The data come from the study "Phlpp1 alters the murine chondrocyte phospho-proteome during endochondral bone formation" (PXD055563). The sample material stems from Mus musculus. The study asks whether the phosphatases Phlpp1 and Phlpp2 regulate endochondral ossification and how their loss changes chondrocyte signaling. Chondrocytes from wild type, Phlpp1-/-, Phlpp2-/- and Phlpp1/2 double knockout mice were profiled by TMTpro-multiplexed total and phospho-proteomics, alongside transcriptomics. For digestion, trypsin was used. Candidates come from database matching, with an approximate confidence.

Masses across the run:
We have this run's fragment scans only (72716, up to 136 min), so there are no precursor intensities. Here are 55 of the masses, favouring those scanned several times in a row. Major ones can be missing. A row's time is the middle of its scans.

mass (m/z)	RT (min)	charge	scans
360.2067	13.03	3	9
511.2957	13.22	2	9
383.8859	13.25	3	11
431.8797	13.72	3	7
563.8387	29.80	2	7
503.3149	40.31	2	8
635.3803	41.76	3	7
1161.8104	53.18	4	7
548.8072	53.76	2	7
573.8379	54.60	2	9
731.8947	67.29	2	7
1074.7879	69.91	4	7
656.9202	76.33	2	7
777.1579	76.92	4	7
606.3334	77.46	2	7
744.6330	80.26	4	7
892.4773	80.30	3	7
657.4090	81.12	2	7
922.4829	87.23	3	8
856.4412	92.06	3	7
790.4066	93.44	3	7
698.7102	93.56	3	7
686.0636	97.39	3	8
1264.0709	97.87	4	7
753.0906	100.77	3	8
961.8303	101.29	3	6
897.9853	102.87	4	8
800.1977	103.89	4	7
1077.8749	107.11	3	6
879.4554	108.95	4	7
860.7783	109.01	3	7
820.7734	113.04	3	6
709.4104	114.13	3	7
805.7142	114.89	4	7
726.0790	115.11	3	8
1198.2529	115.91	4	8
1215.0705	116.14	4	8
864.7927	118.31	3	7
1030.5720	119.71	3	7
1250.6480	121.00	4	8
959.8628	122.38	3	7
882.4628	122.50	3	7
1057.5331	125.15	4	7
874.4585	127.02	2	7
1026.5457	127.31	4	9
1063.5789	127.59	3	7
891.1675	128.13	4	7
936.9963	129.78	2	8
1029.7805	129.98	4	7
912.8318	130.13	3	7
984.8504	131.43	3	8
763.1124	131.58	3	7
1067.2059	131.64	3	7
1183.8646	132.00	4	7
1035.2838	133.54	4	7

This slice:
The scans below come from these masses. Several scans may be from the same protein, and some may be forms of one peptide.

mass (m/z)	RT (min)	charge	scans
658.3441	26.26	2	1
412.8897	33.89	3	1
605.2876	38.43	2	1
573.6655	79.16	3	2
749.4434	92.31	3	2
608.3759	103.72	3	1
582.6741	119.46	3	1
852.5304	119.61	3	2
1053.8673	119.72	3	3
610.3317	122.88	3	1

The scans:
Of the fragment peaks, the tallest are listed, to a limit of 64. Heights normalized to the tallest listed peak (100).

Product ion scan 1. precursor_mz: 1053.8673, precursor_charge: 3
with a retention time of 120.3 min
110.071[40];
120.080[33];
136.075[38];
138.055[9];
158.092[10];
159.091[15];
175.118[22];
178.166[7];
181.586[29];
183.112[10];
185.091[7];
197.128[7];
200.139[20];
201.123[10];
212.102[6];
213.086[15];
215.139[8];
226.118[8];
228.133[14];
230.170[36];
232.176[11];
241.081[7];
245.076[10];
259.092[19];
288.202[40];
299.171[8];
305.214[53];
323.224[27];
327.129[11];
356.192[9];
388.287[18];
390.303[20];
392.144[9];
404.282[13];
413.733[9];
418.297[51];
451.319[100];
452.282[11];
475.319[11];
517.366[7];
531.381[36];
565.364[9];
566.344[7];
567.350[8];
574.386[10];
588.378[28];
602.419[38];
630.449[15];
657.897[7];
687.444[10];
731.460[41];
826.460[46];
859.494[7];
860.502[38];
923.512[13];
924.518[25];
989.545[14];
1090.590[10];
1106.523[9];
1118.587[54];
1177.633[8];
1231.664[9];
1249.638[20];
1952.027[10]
Putative IDs:
  [TMTpro]-ILAEEEELYGDFEDLETGDVHK[TMTpro] | 0.99
From: MKIAA0187 protein (Bms1, Q6ZQH0)
Marked peaks:
110.071[40] "imm H";
120.080[33] "imm F";
136.075[38] "imm Y";
138.055[9] "?";
158.092[10] "?";
159.091[15] "?";
175.118[22] "?";
178.166[7] "?";
181.586[29] "?";
183.112[10] "?";
185.091[7] "?";
197.128[7] "?";
200.139[20] "?";
201.123[10] "?";
212.102[6] "?";
213.086[15] "?";
215.139[8] "?";
226.118[8] "?";
228.133[14] "?";
230.170[36] "?";
232.176[11] "?";
241.081[7] "internal-EE-H2O";
245.076[10] "internal-ED";
259.092[19] "internal-EE";
288.202[40] "?";
299.171[8] "?";
305.214[53] "tag ion";
323.224[27] "?";
327.129[11] "?";
356.192[9] "?";
388.287[18] "?";
390.303[20] "a1";
392.144[9] "internal-DFE";
404.282[13] "?";
413.733[9] "?";
418.297[51] "b1";
451.319[100] "y1";
452.282[11] "?";
475.319[11] "?";
517.366[7] "?";
531.381[36] "b2";
565.364[9] "?";
566.344[7] "?";
567.350[8] "?";
574.386[10] "?";
588.378[28] "y2";
602.419[38] "b3";
630.449[15] "?";
657.897[7] "?";
687.444[10] "y3";
731.460[41] "b4";
826.460[46] "?";
859.494[7] "y5";
860.502[38] "b5";
923.512[13] "?";
924.518[25] "?";
989.545[14] "b6";
1090.590[10] "a7";
1106.523[9] "?";
1118.587[54] "b7";
1177.633[8] "?";
1231.664[9] "b8";
1249.638[20] "?";
1952.027[10] "?"

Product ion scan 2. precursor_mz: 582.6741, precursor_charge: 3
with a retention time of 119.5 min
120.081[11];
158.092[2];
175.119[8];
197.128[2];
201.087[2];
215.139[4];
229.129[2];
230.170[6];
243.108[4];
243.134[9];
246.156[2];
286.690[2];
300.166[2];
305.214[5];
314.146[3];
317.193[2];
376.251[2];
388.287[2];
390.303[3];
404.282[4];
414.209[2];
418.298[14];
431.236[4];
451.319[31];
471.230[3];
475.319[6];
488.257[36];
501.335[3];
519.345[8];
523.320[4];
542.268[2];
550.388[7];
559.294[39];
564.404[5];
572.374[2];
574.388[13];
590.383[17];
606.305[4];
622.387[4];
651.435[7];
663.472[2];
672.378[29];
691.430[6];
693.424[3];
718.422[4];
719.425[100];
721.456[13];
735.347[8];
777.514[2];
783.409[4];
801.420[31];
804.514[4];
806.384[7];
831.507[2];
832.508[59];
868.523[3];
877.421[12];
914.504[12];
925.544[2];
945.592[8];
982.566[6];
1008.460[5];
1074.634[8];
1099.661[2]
Putative IDs:
  [TMTpro]-LTAEILELAGNAAR | 0.99
From: Histone H2AX (H2ax, P27661) (or a close relative)
Marked peaks:
120.081[11] "?";
158.092[2] "y1-NH3";
175.119[8] "y1";
197.128[2] "?";
201.087[2] "internal-AE";
215.139[4] "internal-EI-CO";
229.129[2] "y2-NH3";
230.170[6] "?";
243.108[4] "internal-AGN";
243.134[9] "internal-EI";
246.156[2] "y2";
286.690[2] "?";
300.166[2] "y3-NH3";
305.214[5] "tag ion";
314.146[3] "internal-AGNA";
317.193[2] "y3";
376.251[2] "?";
388.287[2] "?";
390.303[3] "a1";
404.282[4] "?";
414.209[2] "y4-NH3";
418.298[14] "b1";
431.236[4] "y4";
451.319[31] "?";
471.230[3] "y5-NH3";
475.319[6] "?";
488.257[36] "y5";
501.335[3] "b2-H2O";
519.345[8] "b2";
523.320[4] "?";
542.268[2] "y6-NH3";
550.388[7] "?";
559.294[39] "y6";
564.404[5] "?";
572.374[2] "b3-H2O";
574.388[13] "?";
590.383[17] "b3";
606.305[4] "?";
622.387[4] "?";
651.435[7] "?";
663.472[2] "?";
672.378[29] "y7";
691.430[6] "a4";
693.424[3] "?";
718.422[4] "?";
719.425[100] "b4";
721.456[13] "?";
735.347[8] "?";
777.514[2] "?";
783.409[4] "y8-H2O";
801.420[31] "y8";
804.514[4] "a5";
806.384[7] "?";
831.507[2] "?";
832.508[59] "b5";
868.523[3] "?";
877.421[12] "?";
914.504[12] "y9";
925.544[2] "?";
945.592[8] "b6";
982.566[6] "?";
1008.460[5] "?";
1074.634[8] "b7";
1099.661[2] "?"

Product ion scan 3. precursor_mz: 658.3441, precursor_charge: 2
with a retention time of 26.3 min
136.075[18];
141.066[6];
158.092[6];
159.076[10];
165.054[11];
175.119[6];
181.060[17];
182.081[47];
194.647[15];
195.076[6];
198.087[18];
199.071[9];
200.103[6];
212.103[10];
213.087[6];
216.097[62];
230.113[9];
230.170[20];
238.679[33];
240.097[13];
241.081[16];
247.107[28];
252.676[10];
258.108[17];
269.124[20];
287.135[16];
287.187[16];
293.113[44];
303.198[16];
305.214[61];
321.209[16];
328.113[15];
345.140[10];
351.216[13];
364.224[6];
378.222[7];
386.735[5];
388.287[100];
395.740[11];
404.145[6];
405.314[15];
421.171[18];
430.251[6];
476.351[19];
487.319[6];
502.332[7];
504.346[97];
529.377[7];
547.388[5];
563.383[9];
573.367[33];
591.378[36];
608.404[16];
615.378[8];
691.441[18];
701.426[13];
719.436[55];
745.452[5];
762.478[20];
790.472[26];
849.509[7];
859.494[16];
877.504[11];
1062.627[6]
Putative IDs:
  K[TMTpro]ASQASQEY | 0.85
From: Histone H2AX (H2ax, P27661)
Marked peaks:
136.075[18] "imm Y";
141.066[6] "internal-AS-H2O";
158.092[6] "?";
159.076[10] "internal-AS";
165.054[11] "?";
175.119[6] "?";
181.060[17] "?";
182.081[47] "y1";
194.647[15] "?";
195.076[6] "?";
198.087[18] "internal-SQ-H2O";
199.071[9] "?";
200.103[6] "internal-QA";
212.103[10] "?";
213.087[6] "?";
216.097[62] "internal-SQ";
230.113[9] "internal-QE-CO";
230.170[20] "?";
238.679[33] "?";
240.097[13] "internal-QE-H2O";
241.081[16] "?";
247.107[28] "?";
252.676[10] "?";
258.108[17] "internal-QE";
269.124[20] "internal-ASQ-H2O";
287.135[16] "internal-ASQ";
287.187[16] "?";
293.113[44] "y2-H2O";
303.198[16] "?";
305.214[61] "tag ion";
321.209[16] "?";
328.113[15] "?";
345.140[10] "internal-SQE";
351.216[13] "b4-H2O++";
364.224[6] "?";
378.222[7] "?";
386.735[5] "b5-H2O++";
388.287[100] "?";
395.740[11] "b5++";
404.145[6] "?";
405.314[15] "a1";
421.171[18] "y3-H2O";
430.251[6] "b6-H2O++";
476.351[19] "a2";
487.319[6] "b2-NH3";
502.332[7] "?";
504.346[97] "b2";
529.377[7] "?";
547.388[5] "?";
563.383[9] "a3";
573.367[33] "b3-H2O";
591.378[36] "b3";
608.404[16] "?";
615.378[8] "?";
691.441[18] "a4";
701.426[13] "b4-H2O";
719.436[55] "b4";
745.452[5] "?";
762.478[20] "a5";
790.472[26] "b5";
849.509[7] "a6";
859.494[16] "b6-H2O";
877.504[11] "b6";
1062.627[6] "?"

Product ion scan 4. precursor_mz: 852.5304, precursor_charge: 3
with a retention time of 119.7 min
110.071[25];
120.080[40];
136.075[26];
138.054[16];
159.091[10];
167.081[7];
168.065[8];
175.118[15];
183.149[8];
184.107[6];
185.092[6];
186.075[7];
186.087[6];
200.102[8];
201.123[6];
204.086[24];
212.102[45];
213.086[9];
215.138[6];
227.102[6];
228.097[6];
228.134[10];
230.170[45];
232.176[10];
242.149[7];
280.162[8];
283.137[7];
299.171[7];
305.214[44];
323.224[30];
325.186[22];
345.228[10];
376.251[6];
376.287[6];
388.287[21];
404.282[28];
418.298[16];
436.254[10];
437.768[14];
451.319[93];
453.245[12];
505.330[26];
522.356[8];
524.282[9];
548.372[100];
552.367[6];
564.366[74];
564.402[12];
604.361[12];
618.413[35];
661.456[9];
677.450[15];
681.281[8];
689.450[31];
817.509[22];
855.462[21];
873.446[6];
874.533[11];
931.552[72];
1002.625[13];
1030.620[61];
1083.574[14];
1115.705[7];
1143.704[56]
Putative IDs:
  [TMTpro]-VTIAQGGVLPNIQAVLLP[Oxidation]K[TMTpro] | 0.55
  [TMTpro]-VTIAQGGVLP[Oxidation]NIQAVLLPK[TMTpro] | 0.20
Positional isomers that this scan does not fully resolve.
From: Histone H2AX (H2ax, P27661) (or a close relative), if the peptide is right
Marked peaks (first sequence):
110.071[25] "?";
120.080[40] "?";
136.075[26] "?";
138.054[16] "?";
159.091[10] "?";
167.081[7] "?";
168.065[8] "?";
175.118[15] "?";
183.149[8] "?";
184.107[6] "internal-PN-CO";
185.092[6] "?";
186.075[7] "?";
186.087[6] "internal-QG";
200.102[8] "internal-AQ";
201.123[6] "?";
204.086[24] "?";
212.102[45] "internal-PN";
213.086[9] "?";
215.138[6] "internal-TI";
227.102[6] "?";
228.097[6] "?";
228.134[10] "internal-NI";
230.170[45] "?";
232.176[10] "?";
242.149[7] "internal-IQ";
280.162[8] "?";
283.137[7] "?";
299.171[7] "internal-QAV";
305.214[44] "tag ion";
323.224[30] "?";
325.186[22] "internal-LPN";
345.228[10] "?";
376.251[6] "?";
376.287[6] "a1";
388.287[21] "?";
404.282[28] "b1";
418.298[16] "?";
436.254[10] "?";
437.768[14] "?";
451.319[93] "y1";
453.245[12] "internal-PNIQ";
505.330[26] "b2";
522.356[8] "?";
524.282[9] "internal-PNIQA";
548.372[100] "?";
552.367[6] "?";
564.366[74] "y2";
564.402[12] "?";
604.361[12] "?";
618.413[35] "b3";
661.456[9] "a4";
677.450[15] "y3";
681.281[8] "?";
689.450[31] "b4";
817.509[22] "b5";
855.462[21] "?";
873.446[6] "?";
874.533[11] "b6";
931.552[72] "b7";
1002.625[13] "a8";
1030.620[61] "b8";
1083.574[14] "?";
1115.705[7] "a9";
1143.704[56] "b9"

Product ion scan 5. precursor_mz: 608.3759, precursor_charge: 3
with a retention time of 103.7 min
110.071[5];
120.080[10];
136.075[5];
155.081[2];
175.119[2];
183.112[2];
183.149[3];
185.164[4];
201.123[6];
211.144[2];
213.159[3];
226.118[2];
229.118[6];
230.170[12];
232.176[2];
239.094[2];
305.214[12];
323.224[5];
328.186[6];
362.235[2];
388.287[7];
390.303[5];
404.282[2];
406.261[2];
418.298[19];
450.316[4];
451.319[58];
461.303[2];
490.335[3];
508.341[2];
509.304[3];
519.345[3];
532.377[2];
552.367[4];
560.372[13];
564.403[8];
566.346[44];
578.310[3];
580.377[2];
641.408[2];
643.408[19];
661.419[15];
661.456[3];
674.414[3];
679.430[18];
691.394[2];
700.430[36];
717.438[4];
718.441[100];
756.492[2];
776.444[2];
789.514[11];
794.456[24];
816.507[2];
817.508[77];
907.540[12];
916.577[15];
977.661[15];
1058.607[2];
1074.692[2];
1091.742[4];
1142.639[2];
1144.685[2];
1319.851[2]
Putative IDs:
  [TMTpro]-IAATGVVLDLDK[TMTpro] | 0.99
From: MKIAA0187 protein (Bms1, Q6ZQH0)
Marked peaks:
110.071[5] "?";
120.080[10] "?";
136.075[5] "?";
155.081[2] "?";
175.119[2] "?";
183.112[2] "?";
183.149[3] "?";
185.164[4] "internal-VL-CO";
201.123[6] "internal-LD-CO";
211.144[2] "?";
213.159[3] "internal-VL";
226.118[2] "?";
229.118[6] "internal-LD";
230.170[12] "?";
232.176[2] "?";
239.094[2] "?";
305.214[12] "tag ion";
323.224[5] "?";
328.186[6] "internal-VLD";
362.235[2] "?";
388.287[7] "?";
390.303[5] "a1";
404.282[2] "?";
406.261[2] "?";
418.298[19] "b1";
450.316[4] "?";
451.319[58] "y1";
461.303[2] "?";
490.335[3] "?";
508.341[2] "?";
509.304[3] "?";
519.345[3] "?";
532.377[2] "a3";
552.367[4] "?";
560.372[13] "b3";
564.403[8] "?";
566.346[44] "y2";
578.310[3] "?";
580.377[2] "?";
641.408[2] "?";
643.408[19] "b4-H2O";
661.419[15] "b4";
661.456[3] "?";
674.414[3] "?";
679.430[18] "y3";
691.394[2] "?";
700.430[36] "b5-H2O";
717.438[4] "?";
718.441[100] "b5";
756.492[2] "?";
776.444[2] "y4-H2O";
789.514[11] "a6";
794.456[24] "y4";
816.507[2] "?";
817.508[77] "b6";
907.540[12] "y5";
916.577[15] "b7";
977.661[15] "?";
1058.607[2] "?";
1074.692[2] "?";
1091.742[4] "?";
1142.639[2] "?";
1144.685[2] "b9";
1319.851[2] "?"

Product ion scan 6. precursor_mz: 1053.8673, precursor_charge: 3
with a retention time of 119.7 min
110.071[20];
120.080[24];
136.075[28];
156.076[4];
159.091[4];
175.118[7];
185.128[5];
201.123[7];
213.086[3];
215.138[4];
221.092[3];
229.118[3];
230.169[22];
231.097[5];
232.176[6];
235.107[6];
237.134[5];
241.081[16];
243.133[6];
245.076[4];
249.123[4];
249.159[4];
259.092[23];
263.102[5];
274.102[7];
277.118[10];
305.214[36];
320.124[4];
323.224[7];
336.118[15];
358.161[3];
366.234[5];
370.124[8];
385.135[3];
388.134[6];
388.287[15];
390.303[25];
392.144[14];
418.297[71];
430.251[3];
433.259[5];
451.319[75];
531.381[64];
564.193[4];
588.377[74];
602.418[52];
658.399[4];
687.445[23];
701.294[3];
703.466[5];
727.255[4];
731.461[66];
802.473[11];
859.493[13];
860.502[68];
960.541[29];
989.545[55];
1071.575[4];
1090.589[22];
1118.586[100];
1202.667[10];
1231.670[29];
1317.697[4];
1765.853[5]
Same precursor as scan 1. Shared peaks include that scan's b5, b6, b7, b8, y1, y2, y3 and y5.
Putative IDs:
  [TMTpro]-ILAEEEELYGDFEDLETGDVHK[TMTpro] | 0.99
From: MKIAA0187 protein (Bms1, Q6ZQH0)
Marked peaks:
110.071[20] "imm H";
120.080[24] "imm F";
136.075[28] "imm Y";
156.076[4] "?";
159.091[4] "?";
175.118[7] "?";
185.128[5] "internal-LA";
201.123[7] "internal-DL-CO";
213.086[3] "internal-ET-H2O";
215.138[4] "internal-EL-CO";
221.092[3] "internal-YG";
229.118[3] "internal-DL";
230.169[22] "?";
231.097[5] "internal-ET";
232.176[6] "?";
235.107[6] "internal-DF-CO";
237.134[5] "internal-VH";
241.081[16] "internal-EE-H2O";
243.133[6] "internal-EL";
245.076[4] "internal-ED";
249.123[4] "internal-FE-CO";
249.159[4] "?";
259.092[23] "internal-EE";
263.102[5] "internal-DF";
274.102[7] "internal-TGD";
277.118[10] "internal-FE";
305.214[36] "tag ion";
320.124[4] "internal-GDF";
323.224[7] "?";
336.118[15] "internal-YGD";
358.161[3] "internal-EDL";
366.234[5] "?";
370.124[8] "internal-EEE-H2O";
385.135[3] "?";
388.134[6] "internal-EEE";
388.287[15] "?";
390.303[25] "a1";
392.144[14] "internal-DFE";
418.297[71] "b1";
430.251[3] "y5++";
433.259[5] "?";
451.319[75] "y1";
531.381[64] "b2";
564.193[4] "?";
588.377[74] "y2";
602.418[52] "b3";
658.399[4] "?";
687.445[23] "y3";
701.294[3] "?";
703.466[5] "a4";
727.255[4] "?";
731.461[66] "b4";
802.473[11] "y4";
859.493[13] "y5";
860.502[68] "b5";
960.541[29] "y6";
989.545[55] "b6";
1071.575[4] "y7-H2O";
1090.589[22] "a7";
1118.586[100] "b7";
1202.667[10] "y8";
1231.670[29] "b8";
1317.697[4] "y9";
1765.853[5] "y13"

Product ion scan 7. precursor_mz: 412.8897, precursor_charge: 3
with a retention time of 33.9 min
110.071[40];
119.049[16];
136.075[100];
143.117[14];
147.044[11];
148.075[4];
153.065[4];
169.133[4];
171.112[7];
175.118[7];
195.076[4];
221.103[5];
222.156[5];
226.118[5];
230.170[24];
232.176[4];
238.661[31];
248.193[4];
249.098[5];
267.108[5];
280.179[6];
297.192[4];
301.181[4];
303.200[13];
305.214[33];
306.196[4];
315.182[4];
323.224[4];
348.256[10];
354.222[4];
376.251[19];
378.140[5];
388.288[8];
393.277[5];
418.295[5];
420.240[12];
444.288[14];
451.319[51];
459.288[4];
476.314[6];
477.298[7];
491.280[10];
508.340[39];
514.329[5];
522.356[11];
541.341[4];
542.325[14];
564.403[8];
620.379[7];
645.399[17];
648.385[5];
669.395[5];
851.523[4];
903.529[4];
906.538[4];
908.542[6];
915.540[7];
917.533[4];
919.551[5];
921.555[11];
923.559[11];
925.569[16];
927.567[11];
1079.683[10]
Putative IDs: no peptide assigned

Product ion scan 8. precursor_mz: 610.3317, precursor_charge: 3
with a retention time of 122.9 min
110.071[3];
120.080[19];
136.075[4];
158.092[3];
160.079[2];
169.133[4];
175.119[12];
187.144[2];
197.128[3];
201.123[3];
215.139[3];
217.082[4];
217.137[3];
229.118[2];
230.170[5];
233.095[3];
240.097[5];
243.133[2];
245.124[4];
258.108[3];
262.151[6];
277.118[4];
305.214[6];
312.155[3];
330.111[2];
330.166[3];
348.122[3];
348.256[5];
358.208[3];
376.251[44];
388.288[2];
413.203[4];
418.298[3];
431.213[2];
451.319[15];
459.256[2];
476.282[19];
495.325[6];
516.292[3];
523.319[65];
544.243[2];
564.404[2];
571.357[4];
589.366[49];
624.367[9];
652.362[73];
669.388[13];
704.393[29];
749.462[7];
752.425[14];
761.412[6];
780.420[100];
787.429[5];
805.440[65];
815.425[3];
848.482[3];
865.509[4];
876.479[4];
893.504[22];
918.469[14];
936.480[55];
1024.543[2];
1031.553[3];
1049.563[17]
Putative IDs:
  [TMTpro]-AFEQLMTDLTLSR | 0.99
From: CREB-regulated transcription coactivator 3 (Crtc3, Q91X84)
Marked peaks:
110.071[3] "?";
120.080[19] "imm F";
136.075[4] "?";
158.092[3] "y1-NH3";
160.079[2] "?";
169.133[4] "?";
175.119[12] "y1";
187.144[2] "internal-LT-CO";
197.128[3] "internal-LT-H2O";
201.123[3] "internal-LS";
215.139[3] "internal-LT";
217.082[4] "internal-TD";
217.137[3] "?";
229.118[2] "internal-DL";
230.170[5] "?";
233.095[3] "internal-MT";
240.097[5] "internal-EQ-H2O";
243.133[2] "?";
245.124[4] "y2-NH3";
258.108[3] "internal-EQ";
262.151[6] "y2";
277.118[4] "internal-FE";
305.214[6] "tag ion";
312.155[3] "internal-TDL-H2O";
330.111[2] "internal-MTD-H2O";
330.166[3] "internal-TDL";
348.122[3] "internal-MTD";
348.256[5] "a1";
358.208[3] "y3-NH3";
376.251[44] "b1";
388.288[2] "?";
413.203[4] "?";
418.298[3] "?";
431.213[2] "internal-TDLT";
451.319[15] "?";
459.256[2] "y4-NH3";
476.282[19] "y4";
495.325[6] "a2";
516.292[3] "?";
523.319[65] "b2";
544.243[2] "?";
564.404[2] "?";
571.357[4] "y5-H2O";
589.366[49] "y5";
624.367[9] "a3";
652.362[73] "b3";
669.388[13] "?";
704.393[29] "y6";
749.462[7] "?";
752.425[14] "a4";
761.412[6] "?";
780.420[100] "b4";
787.429[5] "y7-H2O";
805.440[65] "y7";
815.425[3] "?";
848.482[3] "?";
865.509[4] "a5";
876.479[4] "b5-NH3";
893.504[22] "b5";
918.469[14] "y8-H2O";
936.480[55] "y8";
1024.543[2] "b6";
1031.553[3] "y9-H2O";
1049.563[17] "y9"

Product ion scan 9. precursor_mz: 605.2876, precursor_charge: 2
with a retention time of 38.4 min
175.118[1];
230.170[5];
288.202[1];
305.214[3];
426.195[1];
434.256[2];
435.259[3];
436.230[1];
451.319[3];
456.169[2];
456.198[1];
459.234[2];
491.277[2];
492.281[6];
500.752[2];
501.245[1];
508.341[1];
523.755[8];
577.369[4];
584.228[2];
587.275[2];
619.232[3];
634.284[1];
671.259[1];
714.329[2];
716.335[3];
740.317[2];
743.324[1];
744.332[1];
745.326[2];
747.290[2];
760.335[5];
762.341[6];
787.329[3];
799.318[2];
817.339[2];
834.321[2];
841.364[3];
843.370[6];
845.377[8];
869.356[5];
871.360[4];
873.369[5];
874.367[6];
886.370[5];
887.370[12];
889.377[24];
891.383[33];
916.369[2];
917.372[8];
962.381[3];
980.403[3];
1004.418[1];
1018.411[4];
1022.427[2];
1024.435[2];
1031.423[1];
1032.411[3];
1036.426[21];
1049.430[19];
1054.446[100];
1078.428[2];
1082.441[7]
Putative IDs:
  [TMTpro]-ASQASQEY, carrying a sodium ion in place of a proton (+21.982 Da) at an undetermined site | 0.40
From: Histone H2AX (H2ax, P27661), if the peptide is right
Marked peaks:
175.118[1] "?";
230.170[5] "?";
288.202[1] "?";
305.214[3] "tag ion";
426.195[1] "?";
434.256[2] "?";
435.259[3] "?";
436.230[1] "?";
451.319[3] "?";
456.169[2] "?";
456.198[1] "?";
459.234[2] "?";
491.277[2] "?";
492.281[6] "?";
500.752[2] "?";
501.245[1] "?";
508.341[1] "?";
523.755[8] "?";
577.369[4] "?";
584.228[2] "?";
587.275[2] "?";
619.232[3] "y5";
634.284[1] "?";
671.259[1] "?";
714.329[2] "?";
716.335[3] "?";
740.317[2] "?";
743.324[1] "?";
744.332[1] "?";
745.326[2] "?";
747.290[2] "y6";
760.335[5] "?";
762.341[6] "?";
787.329[3] "?";
799.318[2] "?";
817.339[2] "?";
834.321[2] "y7";
841.364[3] "?";
843.370[6] "?";
845.377[8] "?";
869.356[5] "?";
871.360[4] "?";
873.369[5] "?";
874.367[6] "?";
886.370[5] "?";
887.370[12] "?";
889.377[24] "?";
891.383[33] "?";
916.369[2] "?";
917.372[8] "?";
962.381[3] "?";
980.403[3] "?";
1004.418[1] "?";
1018.411[4] "?";
1022.427[2] "?";
1024.435[2] "?";
1031.423[1] "?";
1032.411[3] "?";
1036.426[21] "?";
1049.430[19] "?";
1054.446[100] "?";
1078.428[2] "?";
1082.441[7] "?"

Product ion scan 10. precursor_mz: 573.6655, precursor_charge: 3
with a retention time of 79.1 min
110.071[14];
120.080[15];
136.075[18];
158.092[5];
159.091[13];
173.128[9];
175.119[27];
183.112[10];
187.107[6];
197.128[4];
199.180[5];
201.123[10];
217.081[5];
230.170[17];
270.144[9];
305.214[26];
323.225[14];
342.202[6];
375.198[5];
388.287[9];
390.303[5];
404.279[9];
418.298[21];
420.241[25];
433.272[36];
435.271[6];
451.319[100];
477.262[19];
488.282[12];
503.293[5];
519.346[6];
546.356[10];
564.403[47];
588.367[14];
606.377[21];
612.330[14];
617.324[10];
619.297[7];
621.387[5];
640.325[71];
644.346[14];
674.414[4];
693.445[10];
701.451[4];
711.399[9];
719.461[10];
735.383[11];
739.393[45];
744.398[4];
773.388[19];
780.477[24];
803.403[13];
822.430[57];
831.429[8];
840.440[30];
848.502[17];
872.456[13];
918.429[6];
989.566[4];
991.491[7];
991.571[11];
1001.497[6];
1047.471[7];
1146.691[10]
Putative IDs:
  [TMTpro]-N[Deamidated]GYVTVSEIK[TMTpro] | 0.99
From: Vacuolar-sorting protein SNF8 (Snf8, Q9CZ28)
Marked peaks:
110.071[14] "?";
120.080[15] "?";
136.075[18] "imm Y";
158.092[5] "?";
159.091[13] "?";
173.128[9] "internal-VT-CO";
175.119[27] "?";
183.112[10] "internal-VT-H2O";
187.107[6] "internal-VS";
197.128[4] "?";
199.180[5] "?";
201.123[10] "internal-VT";
217.081[5] "internal-SE";
230.170[17] "?";
270.144[9] "?";
305.214[26] "tag ion";
323.225[14] "?";
342.202[6] "?";
375.198[5] "?";
388.287[9] "?";
390.303[5] "?";
404.279[9] "?";
418.298[21] "?";
420.241[25] "b1";
433.272[36] "?";
435.271[6] "?";
451.319[100] "y1";
477.262[19] "b2";
488.282[12] "?";
503.293[5] "?";
519.346[6] "?";
546.356[10] "?";
564.403[47] "y2";
588.367[14] "?";
606.377[21] "?";
612.330[14] "a3";
617.324[10] "?";
619.297[7] "?";
621.387[5] "?";
640.325[71] "b3";
644.346[14] "?";
674.414[4] "?";
693.445[10] "y3";
701.451[4] "?";
711.399[9] "a4";
719.461[10] "?";
735.383[11] "?";
739.393[45] "b4";
744.398[4] "?";
773.388[19] "?";
780.477[24] "y4";
803.403[13] "?";
822.430[57] "b5-H2O";
831.429[8] "?";
840.440[30] "b5";
848.502[17] "?";
872.456[13] "?";
918.429[6] "?";
989.566[4] "?";
991.491[7] "?";
991.571[11] "?";
1001.497[6] "?";
1047.471[7] "?";
1146.691[10] "?"

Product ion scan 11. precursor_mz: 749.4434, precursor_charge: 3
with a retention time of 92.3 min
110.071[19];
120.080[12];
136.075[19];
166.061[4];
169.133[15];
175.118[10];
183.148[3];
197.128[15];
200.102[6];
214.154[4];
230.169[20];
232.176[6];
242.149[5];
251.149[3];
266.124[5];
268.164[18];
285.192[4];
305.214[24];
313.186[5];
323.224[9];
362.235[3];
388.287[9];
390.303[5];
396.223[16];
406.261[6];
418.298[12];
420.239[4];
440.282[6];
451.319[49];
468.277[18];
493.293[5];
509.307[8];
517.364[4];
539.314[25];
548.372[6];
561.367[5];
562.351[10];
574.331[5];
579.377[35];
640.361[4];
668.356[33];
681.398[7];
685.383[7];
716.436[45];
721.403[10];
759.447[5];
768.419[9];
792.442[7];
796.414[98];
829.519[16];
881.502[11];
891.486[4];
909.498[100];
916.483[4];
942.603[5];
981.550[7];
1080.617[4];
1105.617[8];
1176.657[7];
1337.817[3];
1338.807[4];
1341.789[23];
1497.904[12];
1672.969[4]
Putative IDs:
  [TMTpro]-YAEQLPVAQIIHQK[TMTpro] | 0.99
From: GPI-anchor transamidase (Pigk, Q9CXY9)
Marked peaks:
110.071[19] "imm H";
120.080[12] "?";
136.075[19] "imm Y";
166.061[4] "?";
169.133[15] "internal-PV-CO";
175.118[10] "?";
183.148[3] "?";
197.128[15] "internal-PV";
200.102[6] "internal-AQ";
214.154[4] "internal-QL-CO";
230.169[20] "?";
232.176[6] "?";
242.149[5] "internal-QL";
251.149[3] "internal-IH";
266.124[5] "internal-HQ";
268.164[18] "internal-PVA";
285.192[4] "?";
305.214[24] "tag ion";
313.186[5] "internal-AQI";
323.224[9] "?";
362.235[3] "?";
388.287[9] "?";
390.303[5] "?";
396.223[16] "internal-PVAQ";
406.261[6] "?";
418.298[12] "?";
420.239[4] "?";
440.282[6] "a1";
451.319[49] "y1";
468.277[18] "b1";
493.293[5] "?";
509.307[8] "internal-PVAQI";
517.364[4] "?";
539.314[25] "b2";
548.372[6] "?";
561.367[5] "y2-H2O";
562.351[10] "y2-NH3";
574.331[5] "?";
579.377[35] "y2";
640.361[4] "a3";
668.356[33] "b3";
681.398[7] "?";
685.383[7] "?";
716.436[45] "y3";
721.403[10] "?";
759.447[5] "?";
768.419[9] "a4";
792.442[7] "?";
796.414[98] "b4";
829.519[16] "y4";
881.502[11] "a5";
891.486[4] "b5-H2O";
909.498[100] "b5";
916.483[4] "?";
942.603[5] "y5";
981.550[7] "?";
1080.617[4] "?";
1105.617[8] "b7";
1176.657[7] "b8";
1337.817[3] "y9";
1338.807[4] "?";
1341.789[23] "?";
1497.904[12] "?";
1672.969[4] "?"

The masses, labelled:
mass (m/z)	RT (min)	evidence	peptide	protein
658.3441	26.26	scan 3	K[TMTpro]ASQASQEY	H2ax
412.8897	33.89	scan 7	unknown	-
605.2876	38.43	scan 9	[TMTpro]-ASQASQEY + a sodium ion in place of a proton (+21.982 Da) (site open) (only a guess)	H2ax, if the peptide is right
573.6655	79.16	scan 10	[TMTpro]-N[Deamidated]GYVTVSEIK[TMTpro]	Snf8
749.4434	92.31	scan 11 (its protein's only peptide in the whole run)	[TMTpro]-YAEQLPVAQIIHQK[TMTpro]	Pigk (rests on one peptide)
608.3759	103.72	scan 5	[TMTpro]-IAATGVVLDLDK[TMTpro]	Bms1
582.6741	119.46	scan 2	[TMTpro]-LTAEILELAGNAAR	H2ax (or a close relative)
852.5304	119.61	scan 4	[TMTpro]-VTIAQGGVLPNIQAVLLP[Oxidation]K[TMTpro] (uncertain)	H2ax (or a close relative), if the peptide is right
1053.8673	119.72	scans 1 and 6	[TMTpro]-ILAEEEELYGDFEDLETGDVHK[TMTpro]	Bms1
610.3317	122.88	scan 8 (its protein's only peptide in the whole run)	[TMTpro]-AFEQLMTDLTLSR	Crtc3 (rests on one peptide)

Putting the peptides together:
- Scans 1, 5 and 6: 2 peptides of MKIAA0187 protein (Bms1, Q6ZQH0). These scans cover residues 778-799 and 1015-1026 of its 1287 residues.
- Scans 2 and 3: 2 peptides of Histone H2AX (H2ax, P27661). These scans cover residues 59-72 and 135-143 of its 143 residues. 1 of the peptides could also come from a close relative. Scans 4 and 9 may belong here too.